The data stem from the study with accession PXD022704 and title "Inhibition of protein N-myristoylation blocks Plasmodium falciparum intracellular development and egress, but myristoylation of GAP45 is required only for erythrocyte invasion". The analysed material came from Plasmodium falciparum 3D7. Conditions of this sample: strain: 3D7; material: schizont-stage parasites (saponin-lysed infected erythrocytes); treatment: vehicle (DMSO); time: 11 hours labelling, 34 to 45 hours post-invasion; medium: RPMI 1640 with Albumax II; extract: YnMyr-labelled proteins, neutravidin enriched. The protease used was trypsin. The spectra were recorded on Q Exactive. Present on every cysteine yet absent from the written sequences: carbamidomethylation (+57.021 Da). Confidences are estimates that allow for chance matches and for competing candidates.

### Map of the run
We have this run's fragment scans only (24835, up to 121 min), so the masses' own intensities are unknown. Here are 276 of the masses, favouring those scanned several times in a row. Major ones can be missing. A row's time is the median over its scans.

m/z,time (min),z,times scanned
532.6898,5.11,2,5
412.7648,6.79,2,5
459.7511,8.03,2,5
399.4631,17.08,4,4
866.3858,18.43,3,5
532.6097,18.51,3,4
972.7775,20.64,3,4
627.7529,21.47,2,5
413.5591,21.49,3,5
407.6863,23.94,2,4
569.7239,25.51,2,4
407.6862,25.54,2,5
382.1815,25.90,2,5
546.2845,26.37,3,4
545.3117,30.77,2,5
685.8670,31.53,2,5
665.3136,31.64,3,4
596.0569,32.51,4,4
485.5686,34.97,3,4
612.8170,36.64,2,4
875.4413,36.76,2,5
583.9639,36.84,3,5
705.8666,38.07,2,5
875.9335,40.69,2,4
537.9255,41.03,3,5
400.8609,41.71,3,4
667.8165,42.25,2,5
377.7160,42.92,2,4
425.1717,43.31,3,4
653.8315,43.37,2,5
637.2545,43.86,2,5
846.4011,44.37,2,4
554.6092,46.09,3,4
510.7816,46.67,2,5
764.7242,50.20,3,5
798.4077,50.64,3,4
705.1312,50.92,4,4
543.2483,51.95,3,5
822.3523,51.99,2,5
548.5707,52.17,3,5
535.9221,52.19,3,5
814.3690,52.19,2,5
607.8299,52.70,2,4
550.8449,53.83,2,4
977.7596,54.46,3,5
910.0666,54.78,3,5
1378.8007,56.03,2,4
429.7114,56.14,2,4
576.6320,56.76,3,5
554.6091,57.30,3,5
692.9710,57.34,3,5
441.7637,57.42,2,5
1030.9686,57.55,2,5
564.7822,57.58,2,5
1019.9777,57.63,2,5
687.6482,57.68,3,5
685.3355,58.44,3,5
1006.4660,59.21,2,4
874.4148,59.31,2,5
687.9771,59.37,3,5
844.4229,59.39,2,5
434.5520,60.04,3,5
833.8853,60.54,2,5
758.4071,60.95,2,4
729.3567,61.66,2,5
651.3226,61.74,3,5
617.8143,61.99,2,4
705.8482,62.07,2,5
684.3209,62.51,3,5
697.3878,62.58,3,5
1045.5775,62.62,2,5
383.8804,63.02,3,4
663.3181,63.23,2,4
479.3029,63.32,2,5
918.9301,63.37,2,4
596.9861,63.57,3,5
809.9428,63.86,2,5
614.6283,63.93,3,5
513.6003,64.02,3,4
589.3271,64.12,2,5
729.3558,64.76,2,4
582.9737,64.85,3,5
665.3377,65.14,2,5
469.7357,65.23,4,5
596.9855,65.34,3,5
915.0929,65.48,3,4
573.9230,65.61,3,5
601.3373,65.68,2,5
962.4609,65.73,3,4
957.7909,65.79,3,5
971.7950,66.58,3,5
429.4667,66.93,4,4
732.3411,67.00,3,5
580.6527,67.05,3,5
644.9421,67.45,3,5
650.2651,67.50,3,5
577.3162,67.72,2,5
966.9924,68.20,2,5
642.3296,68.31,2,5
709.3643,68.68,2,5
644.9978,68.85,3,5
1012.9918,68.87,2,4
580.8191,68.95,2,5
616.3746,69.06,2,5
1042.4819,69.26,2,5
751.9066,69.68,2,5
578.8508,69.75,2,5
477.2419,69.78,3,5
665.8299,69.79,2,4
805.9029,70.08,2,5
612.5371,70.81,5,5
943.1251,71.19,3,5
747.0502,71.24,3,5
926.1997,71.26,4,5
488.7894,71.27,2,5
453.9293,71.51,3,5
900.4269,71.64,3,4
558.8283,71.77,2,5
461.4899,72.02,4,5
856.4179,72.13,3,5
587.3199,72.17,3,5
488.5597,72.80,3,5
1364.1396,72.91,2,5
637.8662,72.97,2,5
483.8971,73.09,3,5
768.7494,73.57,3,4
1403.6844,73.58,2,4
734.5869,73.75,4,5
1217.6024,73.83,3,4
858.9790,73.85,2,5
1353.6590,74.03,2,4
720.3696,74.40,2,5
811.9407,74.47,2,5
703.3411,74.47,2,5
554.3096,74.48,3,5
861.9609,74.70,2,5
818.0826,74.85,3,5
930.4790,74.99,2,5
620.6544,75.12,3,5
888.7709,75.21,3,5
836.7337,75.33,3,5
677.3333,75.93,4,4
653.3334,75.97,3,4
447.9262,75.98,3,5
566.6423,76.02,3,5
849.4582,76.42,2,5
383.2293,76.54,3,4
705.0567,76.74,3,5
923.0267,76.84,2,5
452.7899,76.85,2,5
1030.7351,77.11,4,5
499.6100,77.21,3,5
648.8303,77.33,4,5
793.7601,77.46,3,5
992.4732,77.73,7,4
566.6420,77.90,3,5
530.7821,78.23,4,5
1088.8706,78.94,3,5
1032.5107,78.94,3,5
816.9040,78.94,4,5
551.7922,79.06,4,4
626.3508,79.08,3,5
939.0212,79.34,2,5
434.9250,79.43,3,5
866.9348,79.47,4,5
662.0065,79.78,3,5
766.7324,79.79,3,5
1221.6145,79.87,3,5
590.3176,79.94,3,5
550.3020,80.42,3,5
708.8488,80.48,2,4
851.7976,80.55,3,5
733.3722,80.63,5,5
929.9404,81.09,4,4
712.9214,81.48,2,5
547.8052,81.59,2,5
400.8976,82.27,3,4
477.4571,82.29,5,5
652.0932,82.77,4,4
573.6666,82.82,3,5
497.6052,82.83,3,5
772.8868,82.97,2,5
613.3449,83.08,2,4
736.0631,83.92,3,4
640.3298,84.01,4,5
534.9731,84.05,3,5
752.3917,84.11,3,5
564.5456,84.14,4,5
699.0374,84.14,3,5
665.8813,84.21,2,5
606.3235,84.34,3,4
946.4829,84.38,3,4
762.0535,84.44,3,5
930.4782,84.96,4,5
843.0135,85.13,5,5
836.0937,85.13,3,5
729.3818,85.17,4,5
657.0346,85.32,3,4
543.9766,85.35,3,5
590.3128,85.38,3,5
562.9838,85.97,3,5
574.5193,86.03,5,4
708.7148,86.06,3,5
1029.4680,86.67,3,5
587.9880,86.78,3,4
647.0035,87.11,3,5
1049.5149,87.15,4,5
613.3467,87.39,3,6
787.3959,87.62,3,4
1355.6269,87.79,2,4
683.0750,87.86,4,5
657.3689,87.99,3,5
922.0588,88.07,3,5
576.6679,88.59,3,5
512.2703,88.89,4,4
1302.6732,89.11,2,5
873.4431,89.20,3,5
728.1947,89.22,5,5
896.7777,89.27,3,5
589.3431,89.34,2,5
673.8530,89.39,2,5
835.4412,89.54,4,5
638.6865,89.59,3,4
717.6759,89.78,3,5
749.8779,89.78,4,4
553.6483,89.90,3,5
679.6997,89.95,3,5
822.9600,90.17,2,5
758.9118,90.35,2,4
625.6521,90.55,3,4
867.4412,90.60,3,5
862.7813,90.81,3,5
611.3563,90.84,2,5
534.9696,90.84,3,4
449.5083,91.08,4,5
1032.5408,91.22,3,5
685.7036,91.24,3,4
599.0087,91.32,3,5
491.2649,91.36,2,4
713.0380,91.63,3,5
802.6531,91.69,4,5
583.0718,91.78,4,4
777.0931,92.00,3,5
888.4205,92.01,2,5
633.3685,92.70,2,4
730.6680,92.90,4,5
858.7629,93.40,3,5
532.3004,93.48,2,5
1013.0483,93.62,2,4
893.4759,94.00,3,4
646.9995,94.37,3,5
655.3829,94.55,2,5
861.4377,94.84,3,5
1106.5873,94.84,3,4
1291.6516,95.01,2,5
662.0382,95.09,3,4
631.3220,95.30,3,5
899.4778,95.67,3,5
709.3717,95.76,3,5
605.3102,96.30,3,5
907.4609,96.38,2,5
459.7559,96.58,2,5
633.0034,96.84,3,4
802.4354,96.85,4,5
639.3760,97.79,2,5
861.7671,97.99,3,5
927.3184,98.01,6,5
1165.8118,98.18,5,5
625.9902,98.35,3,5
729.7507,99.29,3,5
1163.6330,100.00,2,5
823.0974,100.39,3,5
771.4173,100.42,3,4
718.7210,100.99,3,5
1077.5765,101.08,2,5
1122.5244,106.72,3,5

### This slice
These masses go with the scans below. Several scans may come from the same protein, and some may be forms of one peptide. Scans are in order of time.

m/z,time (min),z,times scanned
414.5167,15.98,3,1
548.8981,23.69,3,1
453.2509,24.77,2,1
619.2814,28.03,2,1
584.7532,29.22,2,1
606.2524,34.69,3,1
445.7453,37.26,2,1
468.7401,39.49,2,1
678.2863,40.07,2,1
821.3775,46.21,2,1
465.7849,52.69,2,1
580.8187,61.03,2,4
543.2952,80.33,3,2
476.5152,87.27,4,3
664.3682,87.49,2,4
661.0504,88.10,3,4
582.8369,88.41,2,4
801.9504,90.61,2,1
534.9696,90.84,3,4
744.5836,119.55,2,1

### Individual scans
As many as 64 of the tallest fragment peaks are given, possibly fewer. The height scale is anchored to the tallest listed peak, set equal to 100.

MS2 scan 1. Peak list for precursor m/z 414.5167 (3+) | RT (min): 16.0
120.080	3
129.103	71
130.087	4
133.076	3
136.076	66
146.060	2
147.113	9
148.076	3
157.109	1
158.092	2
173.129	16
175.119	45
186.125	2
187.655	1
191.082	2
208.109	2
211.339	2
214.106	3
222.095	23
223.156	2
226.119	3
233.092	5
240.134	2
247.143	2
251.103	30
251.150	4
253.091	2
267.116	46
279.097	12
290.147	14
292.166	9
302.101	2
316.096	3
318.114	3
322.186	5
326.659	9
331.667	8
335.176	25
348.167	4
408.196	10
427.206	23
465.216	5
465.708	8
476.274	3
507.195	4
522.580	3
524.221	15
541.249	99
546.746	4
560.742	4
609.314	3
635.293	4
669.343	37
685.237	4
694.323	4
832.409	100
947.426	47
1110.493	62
Assigned peaks: 175.119 = y(1) +R; 290.147 = y(2) +D; 427.206 = y(3) +H; 214.106 = y(3)²⁺; 541.249 = y(4) +N; 669.343 = y(5) +K; 335.176 = y(5)²⁺; 832.409 = y(6) +Y; 947.426 = y(7) +D; 1110.493 = y(8) +Y; 157.109 = y(1)-H2O; 158.092 = y(1)-NH3; 524.221 = y(4)-NH3; 326.659 = y(5)-NH3²⁺; 408.196 = y(6)-NH3²⁺; 465.216 = y(7)-H2O²⁺; 465.708 = y(7)-NH3²⁺; 546.746 = y(8)-H2O²⁺; 267.116 = a(2); 251.103 = internal-YD-CO; 253.091 = internal-HD; 279.097 = internal-YD; 292.166 = internal-YK; 136.076 = immonium Y
Top candidate: MYDYKNHDR [high, 99%]
Source protein: Thioredoxin-related protein, putative (PF3D7_1352500, Q8IDH5)

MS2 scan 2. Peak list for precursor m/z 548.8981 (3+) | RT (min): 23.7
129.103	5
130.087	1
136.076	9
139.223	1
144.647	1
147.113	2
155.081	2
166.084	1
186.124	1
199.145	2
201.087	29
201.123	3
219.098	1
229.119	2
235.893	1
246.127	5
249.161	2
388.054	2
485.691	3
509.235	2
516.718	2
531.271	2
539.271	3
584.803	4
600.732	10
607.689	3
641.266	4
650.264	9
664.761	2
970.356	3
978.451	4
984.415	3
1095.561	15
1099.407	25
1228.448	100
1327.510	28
Assigned peaks: 219.098 = y(2) +EA; 970.356 = b(9); 485.691 = b(9)²⁺; 1099.407 = b(10) +E; 1228.448 = b(11) +E; 1327.510 = b(12) +V; 201.087 = y(2)-H2O; 199.145 = internal-VV; 201.123 = internal-EV-CO; 229.119 = internal-EV; 136.076 = immonium Y
Top candidate: YGSGSHDHEEEVVEA [fairly high, 90%]
Source protein: Uncharacterized protein (PF3D7_1353100, Q8IDG9)

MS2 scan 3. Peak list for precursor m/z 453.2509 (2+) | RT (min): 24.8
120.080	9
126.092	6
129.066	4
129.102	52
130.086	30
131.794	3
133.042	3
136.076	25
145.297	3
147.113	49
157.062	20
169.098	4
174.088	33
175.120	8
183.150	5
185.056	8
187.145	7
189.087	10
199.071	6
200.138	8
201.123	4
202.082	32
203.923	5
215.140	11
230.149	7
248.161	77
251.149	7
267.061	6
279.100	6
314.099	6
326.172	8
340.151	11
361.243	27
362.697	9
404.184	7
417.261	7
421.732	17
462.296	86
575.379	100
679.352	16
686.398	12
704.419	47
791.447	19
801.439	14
Assigned peaks: 147.113 = y(1) +K; 248.161 = y(2) +T; 361.243 = y(3) +I; 462.296 = y(4) +T; 575.379 = y(5) +I; 704.419 = y(6) +E; 791.447 = y(7) +S; 202.082 = b(2) +NS; 129.102 = y(1)-H2O; 130.086 = y(1)-NH3; 230.149 = y(2)-H2O; 686.398 = y(6)-H2O; 185.056 = b(2)-NH3; 314.099 = b(3)-NH3; 174.088 = a(2); 187.145 = internal-IT-CO; 215.140 = internal-IT
Top candidate: NSEITITK [high, 99%]
Source protein: Rhoptry neck protein 6 (PF3D7_0214900, O96229)

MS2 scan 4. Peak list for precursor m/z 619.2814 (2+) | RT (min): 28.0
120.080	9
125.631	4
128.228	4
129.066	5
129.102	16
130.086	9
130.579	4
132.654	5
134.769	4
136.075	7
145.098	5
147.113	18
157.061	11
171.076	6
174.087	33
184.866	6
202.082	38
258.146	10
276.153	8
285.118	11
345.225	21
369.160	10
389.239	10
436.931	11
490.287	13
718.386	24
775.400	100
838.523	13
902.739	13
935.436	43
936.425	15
Assigned peaks: 147.113 = y(1) +K; 276.153 = y(2) +E; 389.239 = y(3) +I; 490.287 = y(4) +T; 718.386 = y(6) +PM; 775.400 = y(7) +G; 935.436 = y(8) +C; 202.082 = b(2) +NS; 129.102 = y(1)-H2O; 130.086 = y(1)-NH3; 258.146 = y(2)-H2O; 285.118 = b(3)-H2O; 174.087 = a(2)
Top candidate: NSTCGPMTIEK [high, 99%]
Source protein: Rhoptry neck protein 6 (PF3D7_0214900, O96229)

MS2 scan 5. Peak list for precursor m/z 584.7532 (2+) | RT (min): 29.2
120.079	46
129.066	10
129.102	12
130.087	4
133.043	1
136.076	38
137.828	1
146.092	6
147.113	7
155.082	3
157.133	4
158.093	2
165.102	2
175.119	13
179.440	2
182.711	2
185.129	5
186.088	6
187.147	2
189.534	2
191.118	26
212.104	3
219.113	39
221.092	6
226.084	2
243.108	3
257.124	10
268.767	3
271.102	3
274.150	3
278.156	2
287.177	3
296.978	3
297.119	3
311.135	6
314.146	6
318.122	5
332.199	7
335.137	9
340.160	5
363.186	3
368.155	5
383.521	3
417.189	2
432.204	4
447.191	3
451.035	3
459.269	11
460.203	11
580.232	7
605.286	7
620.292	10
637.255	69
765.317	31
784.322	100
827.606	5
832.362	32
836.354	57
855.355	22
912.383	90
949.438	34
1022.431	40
Assigned peaks: 175.119 = y(1) +R; 580.232 = y(4) +NMC; 637.255 = y(5) +G; 784.322 = y(6) +F; 855.355 = y(7) +A; 912.383 = y(8) +G; 129.066 = b(2) +AG; 257.124 = b(3) +Q; 314.146 = b(4) +G; 158.093 = y(1)-NH3; 318.122 = y(2)-NH3; 297.119 = b(4)-NH3; 368.155 = b(5)-NH3; 186.088 = internal-GQ; 191.118 = internal-AF-CO; 219.113 = internal-AF; 243.108 = internal-GQG; 120.079 = immonium F; 133.043 = immonium C(cam)
Top candidate: AGQGAFGNMCR [high, 99%]
Source protein: Large ribosomal subunit protein uL4 (PF3D7_0507100, Q8I431)

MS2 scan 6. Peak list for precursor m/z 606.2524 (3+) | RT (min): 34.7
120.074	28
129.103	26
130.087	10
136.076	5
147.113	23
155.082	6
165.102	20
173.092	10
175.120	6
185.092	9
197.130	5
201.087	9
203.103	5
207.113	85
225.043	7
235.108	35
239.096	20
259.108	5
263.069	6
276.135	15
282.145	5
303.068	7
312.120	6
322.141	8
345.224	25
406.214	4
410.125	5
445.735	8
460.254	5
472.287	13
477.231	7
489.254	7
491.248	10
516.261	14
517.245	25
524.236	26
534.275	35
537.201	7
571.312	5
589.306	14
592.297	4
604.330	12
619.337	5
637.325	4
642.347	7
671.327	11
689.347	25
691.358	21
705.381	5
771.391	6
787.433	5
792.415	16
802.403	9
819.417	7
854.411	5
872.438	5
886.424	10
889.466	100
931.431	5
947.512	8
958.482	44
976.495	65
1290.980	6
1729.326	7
Assigned peaks: no ion series assigned
Top candidate: no reliable match

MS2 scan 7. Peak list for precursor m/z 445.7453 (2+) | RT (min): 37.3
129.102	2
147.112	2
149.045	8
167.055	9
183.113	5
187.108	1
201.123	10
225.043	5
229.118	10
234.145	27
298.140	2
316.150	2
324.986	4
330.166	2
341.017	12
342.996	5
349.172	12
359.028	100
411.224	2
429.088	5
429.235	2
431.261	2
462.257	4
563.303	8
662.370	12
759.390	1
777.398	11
Assigned peaks: 147.112 = y(1) +K; 234.145 = y(2) +S; 349.172 = y(3) +N(+0.98); 462.257 = y(4) +L; 563.303 = y(5) +T; 662.370 = y(6) +V; 777.398 = y(7) +D; 229.118 = b(2) +ID; 429.235 = b(4) +VT; 129.102 = y(1)-H2O; 759.390 = y(7)-H2O; 411.224 = b(4)-H2O; 201.123 = a(2); 298.140 = internal-DVT-H2O; 316.150 = internal-DVT; 330.166 = internal-TLN(+0.98)
Top candidate: IDVTLN(+0.98)SK [high, 99%]
Source protein: Thioredoxin-related protein, putative (PF3D7_1352500, Q8IDH5)

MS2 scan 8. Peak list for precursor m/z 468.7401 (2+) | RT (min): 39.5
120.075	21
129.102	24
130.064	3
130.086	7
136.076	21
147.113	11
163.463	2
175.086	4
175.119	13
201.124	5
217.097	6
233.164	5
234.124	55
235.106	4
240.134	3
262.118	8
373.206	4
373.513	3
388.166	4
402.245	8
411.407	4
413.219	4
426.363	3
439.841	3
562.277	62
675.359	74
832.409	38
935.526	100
Assigned peaks: 175.119 = y(1) +R; 402.245 = y(3) +NI; 562.277 = y(4) +C; 675.359 = y(5) +I; 262.118 = b(2) +NF; 234.124 = a(2); 388.166 = internal-ICN
Top candidate: NFICNIR [fairly high, 95%]
Source protein: Eukaryotic translation initiation factor 3 subunit K (PF3D7_0310600.1, Q9NFE6)

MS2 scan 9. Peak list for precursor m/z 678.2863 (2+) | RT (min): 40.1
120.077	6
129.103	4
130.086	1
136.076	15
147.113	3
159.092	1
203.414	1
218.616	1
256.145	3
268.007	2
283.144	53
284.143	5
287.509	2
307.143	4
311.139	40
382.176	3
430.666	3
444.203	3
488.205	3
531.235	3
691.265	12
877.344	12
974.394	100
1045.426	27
Assigned peaks: 147.113 = y(1) +K; 307.143 = y(2) +C; 444.203 = y(3) +H; 531.235 = y(4) +S; 691.265 = y(5) +C; 877.344 = y(6) +W; 974.394 = y(7) +P; 1045.426 = y(8) +A; 311.139 = b(2) +FY; 382.176 = b(3) +A; 129.103 = y(1)-H2O; 130.086 = y(1)-NH3; 430.666 = y(6)-NH3²⁺; 283.144 = a(2); 136.076 = immonium Y; 159.092 = immonium W
Top candidate: FYAPWCSHCK [high, 99%]
Source protein: Thioredoxin-related protein, putative (PF3D7_1352500, Q8IDH5)

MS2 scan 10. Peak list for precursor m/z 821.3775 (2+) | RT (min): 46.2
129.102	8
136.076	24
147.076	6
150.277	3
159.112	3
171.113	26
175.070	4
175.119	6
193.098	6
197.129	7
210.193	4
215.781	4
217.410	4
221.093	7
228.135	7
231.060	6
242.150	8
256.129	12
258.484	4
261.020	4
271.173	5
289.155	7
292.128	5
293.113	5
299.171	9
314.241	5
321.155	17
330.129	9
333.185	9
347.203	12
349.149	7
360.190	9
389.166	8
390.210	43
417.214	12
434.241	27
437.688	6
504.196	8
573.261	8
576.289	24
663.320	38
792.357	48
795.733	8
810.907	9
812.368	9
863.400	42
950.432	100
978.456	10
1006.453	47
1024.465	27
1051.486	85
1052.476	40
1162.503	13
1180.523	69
Assigned peaks: 175.119 = y(1) +R; 333.185 = y(3) +TG; 390.210 = y(4) +G; 576.289 = y(5) +W; 663.320 = y(6) +S; 792.357 = y(7) +E; 863.400 = y(8) +A; 950.432 = y(9) +S; 1051.486 = y(10) +T; 1180.523 = y(11) +E; 171.113 = b(2) +LG; 242.150 = b(3) +A; 299.171 = b(4) +G; 1162.503 = y(11)-H2O; 573.261 = b(6)-H2O; 812.368 = prec-H2O²⁺; 193.098 = internal-GY-CO; 221.093 = internal-GY; 292.128 = internal-AGY; 293.113 = internal-YE; 349.149 = internal-GAGY; 389.166 = internal-ETSA; 136.076 = immonium Y
Top candidate: LGAGYETSAESWGTGR [high, 99%]
Source protein: Large ribosomal subunit protein uL4 (PF3D7_0507100, Q8I431)

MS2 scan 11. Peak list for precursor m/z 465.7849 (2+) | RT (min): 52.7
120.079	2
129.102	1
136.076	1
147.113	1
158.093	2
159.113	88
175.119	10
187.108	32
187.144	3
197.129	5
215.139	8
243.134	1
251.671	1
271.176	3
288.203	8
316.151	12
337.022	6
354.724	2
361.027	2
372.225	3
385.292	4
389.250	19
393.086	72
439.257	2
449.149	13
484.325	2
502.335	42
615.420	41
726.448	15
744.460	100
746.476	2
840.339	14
Assigned peaks: 175.119 = y(1) +R; 288.203 = y(2) +L; 389.250 = y(3) +T; 502.335 = y(4) +L; 251.671 = y(4)²⁺; 615.420 = y(5) +I; 744.460 = y(6) +E; 187.108 = b(2) +SV; 316.151 = b(3) +E; 158.093 = y(1)-NH3; 271.176 = y(2)-NH3; 372.225 = y(3)-NH3; 484.325 = y(4)-H2O; 726.448 = y(6)-H2O; 159.113 = a(2); 187.144 = internal-LT-CO; 197.129 = internal-LT-H2O; 215.139 = internal-LT; 243.134 = internal-EI
Top candidate: SVEILTLR [high, 98%]
Source protein: Rhoptry neck protein 6 (PF3D7_0214900, O96229)

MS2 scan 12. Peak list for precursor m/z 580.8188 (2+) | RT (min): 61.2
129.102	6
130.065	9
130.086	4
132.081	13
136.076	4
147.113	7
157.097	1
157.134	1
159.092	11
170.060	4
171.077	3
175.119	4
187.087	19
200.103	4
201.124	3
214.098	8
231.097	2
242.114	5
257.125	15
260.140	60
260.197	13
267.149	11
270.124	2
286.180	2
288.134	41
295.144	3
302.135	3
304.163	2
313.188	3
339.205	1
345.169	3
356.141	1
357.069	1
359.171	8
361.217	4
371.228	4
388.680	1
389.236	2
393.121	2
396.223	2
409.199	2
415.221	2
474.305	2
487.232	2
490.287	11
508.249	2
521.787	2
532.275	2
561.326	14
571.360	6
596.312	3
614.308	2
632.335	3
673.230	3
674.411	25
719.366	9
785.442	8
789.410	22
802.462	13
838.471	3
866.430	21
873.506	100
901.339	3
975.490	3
Assigned peaks: 147.113 = y(1) +K; 260.197 = y(2) +L; 389.236 = y(3) +E; 490.287 = y(4) +T; 561.326 = y(5) +A; 674.411 = y(6) +L; 802.462 = y(7) +Q; 873.506 = y(8) +A; 288.134 = b(2) +TW; 359.171 = b(3) +A; 487.232 = b(4) +Q; 129.102 = y(1)-H2O; 130.086 = y(1)-NH3; 371.228 = y(3)-H2O; 785.442 = y(7)-NH3; 521.787 = y(9)-NH3²⁺; 270.124 = b(2)-H2O; 260.140 = a(2); 200.103 = internal-AQ; 231.097 = internal-TE; 302.135 = internal-ATE; 313.188 = internal-AQL; 415.221 = internal-LATE; 159.092 = immonium W
Top candidate: TWAQLATELK [high, 99%]
Source protein: Thioredoxin-related protein, putative (PF3D7_1352500, Q8IDH5)

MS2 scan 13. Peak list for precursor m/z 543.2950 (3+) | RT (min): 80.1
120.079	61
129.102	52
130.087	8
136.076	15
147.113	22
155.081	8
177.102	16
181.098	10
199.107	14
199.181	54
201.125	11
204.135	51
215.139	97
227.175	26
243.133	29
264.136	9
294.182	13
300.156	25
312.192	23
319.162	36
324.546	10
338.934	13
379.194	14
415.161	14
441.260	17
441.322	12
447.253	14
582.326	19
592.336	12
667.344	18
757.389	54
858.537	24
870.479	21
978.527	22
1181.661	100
Assigned peaks: 147.113 = y(1) +K; 204.135 = y(2) +G; 319.162 = y(3) +N(+0.98); 447.253 = y(4) +K; 757.389 = y(6) +YF; 379.194 = y(6)²⁺; 870.479 = y(7) +L; 1181.661 = y(10) +PTL; 243.133 = b(2) +IE; 300.156 = b(3) +G; 129.102 = y(1)-H2O; 130.087 = y(1)-NH3; 582.326 = y(10)-H2O²⁺; 215.139 = a(2); 181.098 = internal-PT-H2O; 199.107 = internal-PT; 199.181 = internal-LL-CO; 227.175 = internal-LL; 294.182 = internal-PTL-H2O; 312.192 = internal-PTL; 120.079 = immonium F; 136.076 = immonium Y
Top candidate: IEGFPTLLYFKN(+0.98)GK [high, 99%]
Source protein: Thioredoxin-related protein, putative (PF3D7_1352500, Q8IDH5)

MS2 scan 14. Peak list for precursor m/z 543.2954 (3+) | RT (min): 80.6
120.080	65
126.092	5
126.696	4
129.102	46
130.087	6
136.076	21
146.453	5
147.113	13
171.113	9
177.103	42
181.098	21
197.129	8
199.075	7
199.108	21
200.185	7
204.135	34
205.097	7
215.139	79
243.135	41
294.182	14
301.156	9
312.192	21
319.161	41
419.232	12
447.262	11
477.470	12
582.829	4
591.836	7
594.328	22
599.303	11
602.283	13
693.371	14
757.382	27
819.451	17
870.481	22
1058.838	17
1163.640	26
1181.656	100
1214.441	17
The same precursor as scan 13. Recurring here: scan 13's b(2), y(1), y(2), y(3), y(4), y(6), y(7) and y(10).
Assigned peaks: 147.113 = y(1) +K; 204.135 = y(2) +G; 319.161 = y(3) +N(+0.98); 447.262 = y(4) +K; 594.328 = y(5) +F; 757.382 = y(6) +Y; 870.481 = y(7) +L; 1181.656 = y(10) +PTL; 693.371 = y(12)²⁺ +GF; 243.135 = b(2) +IE; 129.102 = y(1)-H2O; 130.087 = y(1)-NH3; 1163.640 = y(10)-H2O; 582.829 = y(10)-NH3²⁺; 215.139 = a(2); 171.113 = internal-PT-CO; 177.103 = internal-GF-CO; 181.098 = internal-PT-H2O; 199.108 = internal-PT; 205.097 = internal-GF; 294.182 = internal-PTL-H2O; 312.192 = internal-PTL; 120.080 = immonium F; 136.076 = immonium Y
Top candidate: IEGFPTLLYFKN(+0.98)GK [high, 99%]
Source protein: Thioredoxin-related protein, putative (PF3D7_1352500, Q8IDH5)

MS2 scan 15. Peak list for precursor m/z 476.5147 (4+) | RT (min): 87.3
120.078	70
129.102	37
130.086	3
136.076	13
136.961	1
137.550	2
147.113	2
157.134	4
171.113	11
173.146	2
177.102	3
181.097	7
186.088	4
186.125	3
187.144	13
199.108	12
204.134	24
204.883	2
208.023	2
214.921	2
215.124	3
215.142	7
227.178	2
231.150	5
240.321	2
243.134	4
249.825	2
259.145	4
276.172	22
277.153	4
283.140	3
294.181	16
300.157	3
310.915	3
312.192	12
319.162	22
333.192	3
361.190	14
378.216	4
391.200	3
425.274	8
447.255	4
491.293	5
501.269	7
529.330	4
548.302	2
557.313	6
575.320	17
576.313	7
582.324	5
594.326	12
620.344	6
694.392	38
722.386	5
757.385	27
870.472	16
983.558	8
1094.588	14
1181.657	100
Compared with scan 14, this peptide measures about 275.17 Da heavier. Shared peaks include that scan's y(1), y(2), y(3), y(4), y(5), y(6), y(7) and y(10).
Assigned peaks: 147.113 = y(1) +K; 204.134 = y(2) +G; 319.162 = y(3) +N(+0.98); 447.255 = y(4) +K; 594.326 = y(5) +F; 757.385 = y(6) +Y; 870.472 = y(7) +L; 983.558 = y(8) +L; 1181.657 = y(10) +PT; 276.172 = b(2) +FK; 575.320 = b(5) +IEG; 722.386 = b(6) +F; 129.102 = y(1)-H2O; 130.086 = y(1)-NH3; 582.324 = y(10)-H2O²⁺; 259.145 = b(2)-NH3; 186.125 = b(3)-H2O²⁺; 501.269 = b(4)-NH3; 557.313 = b(5)-H2O; 694.392 = a(6); 171.113 = internal-PT-CO; 181.097 = internal-PT-H2O; 199.108 = internal-PT; 227.178 = internal-LL; 243.134 = internal-IE; 277.153 = internal-LY; 294.181 = internal-PTL-H2O; 300.157 = internal-IEG; 312.192 = internal-PTL; 391.200 = internal-FKN(+0.98); 425.274 = internal-PTLL; 136.076 = immonium Y
Top candidate: FKIEGFPTLLYFKN(+0.98)GK [high, 99%]
Source protein: Thioredoxin-related protein, putative (PF3D7_1352500, Q8IDH5)

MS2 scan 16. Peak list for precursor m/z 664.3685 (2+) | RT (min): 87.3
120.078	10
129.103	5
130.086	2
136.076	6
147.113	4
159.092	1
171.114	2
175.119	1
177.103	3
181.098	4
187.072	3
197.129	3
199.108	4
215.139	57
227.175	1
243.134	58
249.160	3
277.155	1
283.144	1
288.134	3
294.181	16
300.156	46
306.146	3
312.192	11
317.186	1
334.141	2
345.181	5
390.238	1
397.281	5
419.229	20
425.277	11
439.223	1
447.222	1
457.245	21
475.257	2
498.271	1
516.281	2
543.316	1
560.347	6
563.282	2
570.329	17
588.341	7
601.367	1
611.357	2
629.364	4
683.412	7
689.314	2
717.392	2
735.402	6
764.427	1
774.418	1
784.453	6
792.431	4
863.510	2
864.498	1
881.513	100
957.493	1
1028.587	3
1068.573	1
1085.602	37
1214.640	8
Against scan 13, this peptide measures about 300.14 Da lighter. Recurring here: that scan's b(2), b(3) and y(1). Shifted by that mass: scan 13's y(6) to 457.245 (y(3) here), y(7) to 570.329 (y(4) here), y(10) to 881.513 (y(7) here).
Assigned peaks: 147.113 = y(1) +K; 294.181 = y(2) +F; 457.245 = y(3) +Y; 570.329 = y(4) +L; 683.412 = y(5) +L; 784.453 = y(6) +T; 881.513 = y(7) +P; 1028.587 = y(8) +F; 1085.602 = y(9) +G; 1214.640 = y(10) +E; 243.134 = b(2) +IE; 300.156 = b(3) +G; 447.222 = b(4) +F; 129.103 = y(1)-H2O; 130.086 = y(1)-NH3; 277.155 = y(2)-NH3; 863.510 = y(7)-H2O; 1068.573 = y(9)-NH3; 215.139 = a(2); 419.229 = a(4); 171.114 = internal-PT-CO; 181.098 = internal-PT-H2O; 187.072 = internal-EG; 199.108 = internal-PT; 227.175 = internal-LL; 312.192 = internal-PTL; 334.141 = internal-EGF; 390.238 = internal-LLY; 425.277 = internal-PTLL; 588.341 = internal-PTLLY; 136.076 = immonium Y
Top candidate: IEGFPTLLYFK [high, 99%]
Source protein: Thioredoxin-related protein, putative (PF3D7_1352500, Q8IDH5)

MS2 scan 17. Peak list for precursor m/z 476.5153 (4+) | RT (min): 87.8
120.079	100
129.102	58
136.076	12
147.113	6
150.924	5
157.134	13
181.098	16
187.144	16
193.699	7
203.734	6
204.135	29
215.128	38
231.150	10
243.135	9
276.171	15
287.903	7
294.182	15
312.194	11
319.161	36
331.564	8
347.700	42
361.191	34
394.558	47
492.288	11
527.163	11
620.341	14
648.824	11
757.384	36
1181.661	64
The same precursor as scan 15 and at about the same time. Shared peaks include that scan's b(2), y(1), y(2), y(3), y(6) and y(10).
Assigned peaks: 147.113 = y(1) +K; 204.135 = y(2) +G; 319.161 = y(3) +N(+0.98); 757.384 = y(6) +YFK; 492.288 = y(8)²⁺ +LL; 1181.661 = y(10) +PT; 394.558 = y(10)³⁺; 276.171 = b(2) +FK; 129.102 = y(1)-H2O; 243.135 = internal-IE; 294.182 = internal-PTL-H2O; 312.194 = internal-PTL; 120.079 = immonium F; 136.076 = immonium Y
Top candidate: FKIEGFPTLLYFKN(+0.98)GK [fairly high, 90%]
Source protein: Thioredoxin-related protein, putative (PF3D7_1352500, Q8IDH5)

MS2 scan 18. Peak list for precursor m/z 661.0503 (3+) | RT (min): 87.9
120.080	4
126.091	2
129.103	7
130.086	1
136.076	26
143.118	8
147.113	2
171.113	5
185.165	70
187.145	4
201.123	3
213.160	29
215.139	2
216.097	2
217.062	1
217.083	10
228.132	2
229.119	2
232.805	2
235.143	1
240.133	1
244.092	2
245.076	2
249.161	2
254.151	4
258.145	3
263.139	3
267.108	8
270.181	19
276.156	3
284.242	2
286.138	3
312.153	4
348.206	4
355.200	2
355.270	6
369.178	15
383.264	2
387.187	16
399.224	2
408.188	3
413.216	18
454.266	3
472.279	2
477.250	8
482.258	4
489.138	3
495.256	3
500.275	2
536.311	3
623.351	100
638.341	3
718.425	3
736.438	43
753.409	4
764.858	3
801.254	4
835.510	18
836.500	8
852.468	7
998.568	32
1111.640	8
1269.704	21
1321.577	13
Assigned peaks: 147.113 = y(1) +K; 276.156 = y(2) +E; 413.216 = y(3) +H; 623.351 = y(5) +PL; 736.438 = y(6) +L; 835.510 = y(7) +V; 998.568 = y(8) +Y; 1111.640 = y(9) +L; 213.160 = b(2) +VL; 270.181 = b(3) +G; 383.264 = b(4) +I; 129.103 = y(1)-H2O; 130.086 = y(1)-NH3; 258.145 = y(2)-H2O; 718.425 = y(6)-H2O; 185.165 = a(2); 355.270 = a(4); 143.118 = internal-LG-CO; 171.113 = internal-LG; 187.145 = internal-TI-CO; 201.123 = internal-ID-CO; 215.139 = internal-TI; 217.083 = internal-DT; 229.119 = internal-ID; 235.143 = internal-YV-CO; 263.139 = internal-YV; 267.108 = internal-HE; 286.138 = internal-GID; 348.206 = internal-PLH; 387.187 = internal-GIDT; 399.224 = internal-LGID; 477.250 = internal-PLHE; 136.076 = immonium Y
Top candidate: VLGIDTIGTLYVLPLHEK [high, 99%]
Source protein: Rhoptry neck protein 6 (PF3D7_0214900, O96229)

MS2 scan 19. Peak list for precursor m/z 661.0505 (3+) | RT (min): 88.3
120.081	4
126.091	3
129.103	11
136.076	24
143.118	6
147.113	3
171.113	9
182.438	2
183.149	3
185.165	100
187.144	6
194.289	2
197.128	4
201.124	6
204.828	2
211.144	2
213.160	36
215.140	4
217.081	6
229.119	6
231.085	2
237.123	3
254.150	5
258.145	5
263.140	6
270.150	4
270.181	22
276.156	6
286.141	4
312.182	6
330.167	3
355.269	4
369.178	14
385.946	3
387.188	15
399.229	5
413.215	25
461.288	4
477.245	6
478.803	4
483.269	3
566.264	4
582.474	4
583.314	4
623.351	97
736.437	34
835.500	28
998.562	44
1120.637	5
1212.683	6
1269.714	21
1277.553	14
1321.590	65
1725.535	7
Same precursor as scan 18 and at about the same time. Recurring here: that scan's b(3), y(1), y(2), y(3), y(5), y(6), y(7) and y(8).
Assigned peaks: 147.113 = y(1) +K; 276.156 = y(2) +E; 413.215 = y(3) +H; 623.351 = y(5) +PL; 312.182 = y(5)²⁺; 736.437 = y(6) +L; 835.500 = y(7) +V; 998.562 = y(8) +Y; 1212.683 = y(10) +TL; 1269.714 = y(11) +G; 213.160 = b(2) +VL; 270.181 = b(3) +G; 129.103 = y(1)-H2O; 258.145 = y(2)-H2O; 185.165 = a(2); 143.118 = internal-LG-CO; 171.113 = internal-LG; 183.149 = internal-LP-CO; 187.144 = internal-TI-CO; 197.128 = internal-TI-H2O; 201.124 = internal-ID-CO; 211.144 = internal-LP; 215.140 = internal-TI; 217.081 = internal-DT; 229.119 = internal-ID; 263.140 = internal-YV; 286.141 = internal-GID; 330.167 = internal-IDT; 387.188 = internal-GIDT; 461.288 = internal-LPLH; 477.245 = internal-PLHE; 136.076 = immonium Y
Top candidate: VLGIDTIGTLYVLPLHEK [high, 99%]
Source protein: Rhoptry neck protein 6 (PF3D7_0214900, O96229)

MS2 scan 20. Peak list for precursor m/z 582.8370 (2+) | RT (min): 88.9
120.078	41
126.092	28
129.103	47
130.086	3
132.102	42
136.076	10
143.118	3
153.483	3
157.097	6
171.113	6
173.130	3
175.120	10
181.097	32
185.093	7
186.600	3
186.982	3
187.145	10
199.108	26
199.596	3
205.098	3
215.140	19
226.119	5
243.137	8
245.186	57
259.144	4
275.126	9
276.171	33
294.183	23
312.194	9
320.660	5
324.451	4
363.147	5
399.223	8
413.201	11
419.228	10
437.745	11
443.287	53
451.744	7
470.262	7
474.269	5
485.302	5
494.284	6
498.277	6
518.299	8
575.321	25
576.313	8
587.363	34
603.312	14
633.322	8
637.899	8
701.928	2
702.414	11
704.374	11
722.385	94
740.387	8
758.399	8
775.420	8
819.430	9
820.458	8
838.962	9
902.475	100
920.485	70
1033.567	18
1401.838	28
Against scan 15, this peptide measures about 738.37 Da lighter. The peaks in common include that scan's b(2), b(5) and b(6). Moved by the same mass: scan 15's y(7) to 132.102 (y(1) here), y(8) to 245.186 (y(2) here), y(10) to 443.287 (y(4) here).
Assigned peaks: 132.102 = y(1) +L; 245.186 = y(2) +L; 443.287 = y(4) +PT; 276.171 = b(2) +FK; 518.299 = b(4) +IE; 575.321 = b(5) +G; 722.385 = b(6) +F; 819.430 = b(7) +P; 920.485 = b(8) +T; 1033.567 = b(9) +L; 758.399 = y(7)-H2O; 259.144 = b(2)-NH3; 704.374 = b(6)-H2O; 902.475 = b(8)-H2O; 451.744 = b(8)-H2O²⁺; 171.113 = internal-PT-CO; 181.097 = internal-PT-H2O; 187.145 = internal-TL-CO; 199.108 = internal-PT; 205.098 = internal-GF; 215.140 = internal-TL; 294.183 = internal-PTL-H2O; 312.194 = internal-PTL; 120.078 = immonium F
Top candidate: FKIEGFPTLL [high, 99%]
Source protein: Thioredoxin-related protein, putative (PF3D7_1352500, Q8IDH5)

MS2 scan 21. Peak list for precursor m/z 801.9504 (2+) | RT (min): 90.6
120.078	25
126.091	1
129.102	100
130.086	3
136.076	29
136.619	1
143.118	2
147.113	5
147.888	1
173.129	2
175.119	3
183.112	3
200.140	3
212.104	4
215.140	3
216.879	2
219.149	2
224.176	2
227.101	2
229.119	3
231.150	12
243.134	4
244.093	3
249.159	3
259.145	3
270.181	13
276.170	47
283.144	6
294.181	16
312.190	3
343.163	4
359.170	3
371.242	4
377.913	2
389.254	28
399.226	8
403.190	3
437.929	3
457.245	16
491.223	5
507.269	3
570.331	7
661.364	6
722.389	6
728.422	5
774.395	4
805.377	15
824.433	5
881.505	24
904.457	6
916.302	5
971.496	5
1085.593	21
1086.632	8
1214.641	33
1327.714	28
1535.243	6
Relative to scan 16, the neutral mass is about 275.16 Da heavier. The peaks in common include scan 16's y(1), y(2), y(3), y(4), y(7), y(9) and y(10). Shifted by that mass: scan 16's b(4) to 722.389 (b(6) here).
Assigned peaks: 147.113 = y(1) +K; 294.181 = y(2) +F; 457.245 = y(3) +Y; 570.331 = y(4) +L; 881.505 = y(7) +PTL; 1085.593 = y(9) +GF; 1214.641 = y(10) +E; 1327.714 = y(11) +I; 728.422 = y(12)²⁺ +K; 276.170 = b(2) +FK; 389.254 = b(3) +I; 722.389 = b(6) +EGF; 129.102 = y(1)-H2O; 130.086 = y(1)-NH3; 259.145 = b(2)-NH3; 371.242 = b(3)-H2O; 215.140 = internal-TL; 243.134 = internal-IE; 312.190 = internal-PTL; 120.078 = immonium F; 136.076 = immonium Y
Top candidate: FKIEGFPTLLYFK [high, 99%]
Source protein: Thioredoxin-related protein, putative (PF3D7_1352500, Q8IDH5)

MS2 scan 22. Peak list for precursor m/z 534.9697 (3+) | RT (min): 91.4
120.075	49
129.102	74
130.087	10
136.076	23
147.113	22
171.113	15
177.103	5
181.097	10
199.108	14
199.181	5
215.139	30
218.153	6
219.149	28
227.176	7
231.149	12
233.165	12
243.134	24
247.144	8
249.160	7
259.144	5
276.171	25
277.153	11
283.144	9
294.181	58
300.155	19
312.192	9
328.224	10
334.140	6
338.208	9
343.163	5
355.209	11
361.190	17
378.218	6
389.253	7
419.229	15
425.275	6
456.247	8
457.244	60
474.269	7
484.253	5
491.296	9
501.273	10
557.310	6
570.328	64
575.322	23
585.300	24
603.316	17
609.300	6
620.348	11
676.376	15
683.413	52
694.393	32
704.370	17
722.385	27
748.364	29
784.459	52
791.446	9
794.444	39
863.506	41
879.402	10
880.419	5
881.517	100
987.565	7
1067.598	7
The same neutral mass as scan 21, in a different charge state. Shared peaks include scan 21's b(2), b(3), b(6), y(1), y(2), y(3), y(4) and y(7).
Assigned peaks: 147.113 = y(1) +K; 294.181 = y(2) +F; 457.244 = y(3) +Y; 570.328 = y(4) +L; 683.413 = y(5) +L; 784.459 = y(6) +T; 881.517 = y(7) +P; 276.171 = b(2) +FK; 389.253 = b(3) +I; 575.322 = b(5) +EG; 722.385 = b(6) +F; 129.102 = y(1)-H2O; 130.087 = y(1)-NH3; 277.153 = y(2)-NH3; 863.506 = y(7)-H2O; 1067.598 = y(9)-H2O; 259.144 = b(2)-NH3; 501.273 = b(4)-NH3; 557.310 = b(5)-H2O; 704.370 = b(6)-H2O; 694.393 = a(6); 171.113 = internal-PT-CO; 181.097 = internal-PT-H2O; 199.108 = internal-PT; 199.181 = internal-LL-CO; 215.139 = internal-TL; 227.176 = internal-LL; 243.134 = internal-IE; 300.155 = internal-IEG; 312.192 = internal-PTL; 328.224 = internal-TLL; 334.140 = internal-EGF; 425.275 = internal-PTLL; 136.076 = immonium Y
Top candidate: FKIEGFPTLLYFK [high, 99%]
Source protein: Thioredoxin-related protein, putative (PF3D7_1352500, Q8IDH5)
Probable co-eluting peptide: VFLENVIKDSIMYTEHAK (4+), giving 247.144 = b(2); 355.209 = y(3); 484.253 = y(4); 585.300 = y(5); 603.316 = b(5); 748.364 = y(6); 879.402 = y(7)

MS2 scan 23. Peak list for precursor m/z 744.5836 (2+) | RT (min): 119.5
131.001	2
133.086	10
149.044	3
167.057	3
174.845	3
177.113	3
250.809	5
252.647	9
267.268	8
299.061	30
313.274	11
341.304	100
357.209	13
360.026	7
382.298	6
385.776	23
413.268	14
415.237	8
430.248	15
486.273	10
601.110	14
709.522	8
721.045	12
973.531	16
Assigned peaks: no ion series assigned
Top candidate: unidentified

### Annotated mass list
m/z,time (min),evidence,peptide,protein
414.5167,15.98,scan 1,MYDYKNHDR,"Thioredoxin-related protein, putative (Q8IDH5)"
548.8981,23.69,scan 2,YGSGSHDHEEEVVEA,Uncharacterized protein (Q8IDG9)
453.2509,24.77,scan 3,NSEITITK,Rhoptry neck protein 6 (O96229)
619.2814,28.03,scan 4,NSTCGPMTIEK,Rhoptry neck protein 6 (O96229)
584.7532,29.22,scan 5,AGQGAFGNMCR,Large ribosomal subunit protein uL4 (Q8I431)
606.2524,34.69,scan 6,unknown,-
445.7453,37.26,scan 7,IDVTLN(+0.98)SK,"Thioredoxin-related protein, putative (Q8IDH5)"
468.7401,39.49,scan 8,NFICNIR,Eukaryotic translation initiation factor 3 subunit K (Q9NFE6)
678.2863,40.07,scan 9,FYAPWCSHCK,"Thioredoxin-related protein, putative (Q8IDH5)"
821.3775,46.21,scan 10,LGAGYETSAESWGTGR,Large ribosomal subunit protein uL4 (Q8I431)
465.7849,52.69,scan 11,SVEILTLR,Rhoptry neck protein 6 (O96229)
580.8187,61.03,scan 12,TWAQLATELK,"Thioredoxin-related protein, putative (Q8IDH5)"
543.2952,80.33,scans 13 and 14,IEGFPTLLYFKN(+0.98)GK,"Thioredoxin-related protein, putative (Q8IDH5)"
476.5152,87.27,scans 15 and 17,FKIEGFPTLLYFKN(+0.98)GK,"Thioredoxin-related protein, putative (Q8IDH5)"
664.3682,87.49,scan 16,IEGFPTLLYFK,"Thioredoxin-related protein, putative (Q8IDH5)"
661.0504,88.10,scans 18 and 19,VLGIDTIGTLYVLPLHEK,Rhoptry neck protein 6 (O96229)
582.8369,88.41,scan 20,FKIEGFPTLL,"Thioredoxin-related protein, putative (Q8IDH5)"
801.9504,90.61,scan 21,FKIEGFPTLLYFK,"Thioredoxin-related protein, putative (Q8IDH5)"
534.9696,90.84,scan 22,FKIEGFPTLLYFK,"Thioredoxin-related protein, putative (Q8IDH5)"
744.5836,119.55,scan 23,unknown,-

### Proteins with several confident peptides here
- Scans 1, 7, 9, 12, 13, 14, 15, 16, 17, 20, 21 and 22: 9 peptides of Thioredoxin-related protein, putative (PF3D7_1352500, Q8IDH5). These scans cover residues 52-61, 66-75, 83-90 and 95-119 of its 208 residues.
- Scans 3, 4, 11, 18 and 19: 4 peptides of Rhoptry neck protein 6 (PF3D7_0214900, O96229). These scans cover residues 552-559, 680-687, 849-859 and 929-946 of its 950 residues.
- Scans 5 and 10: 2 peptides of Large ribosomal subunit protein uL4 (PF3D7_0507100, Q8I431). These scans cover residues 56-71 and 87-97 of its 411 residues.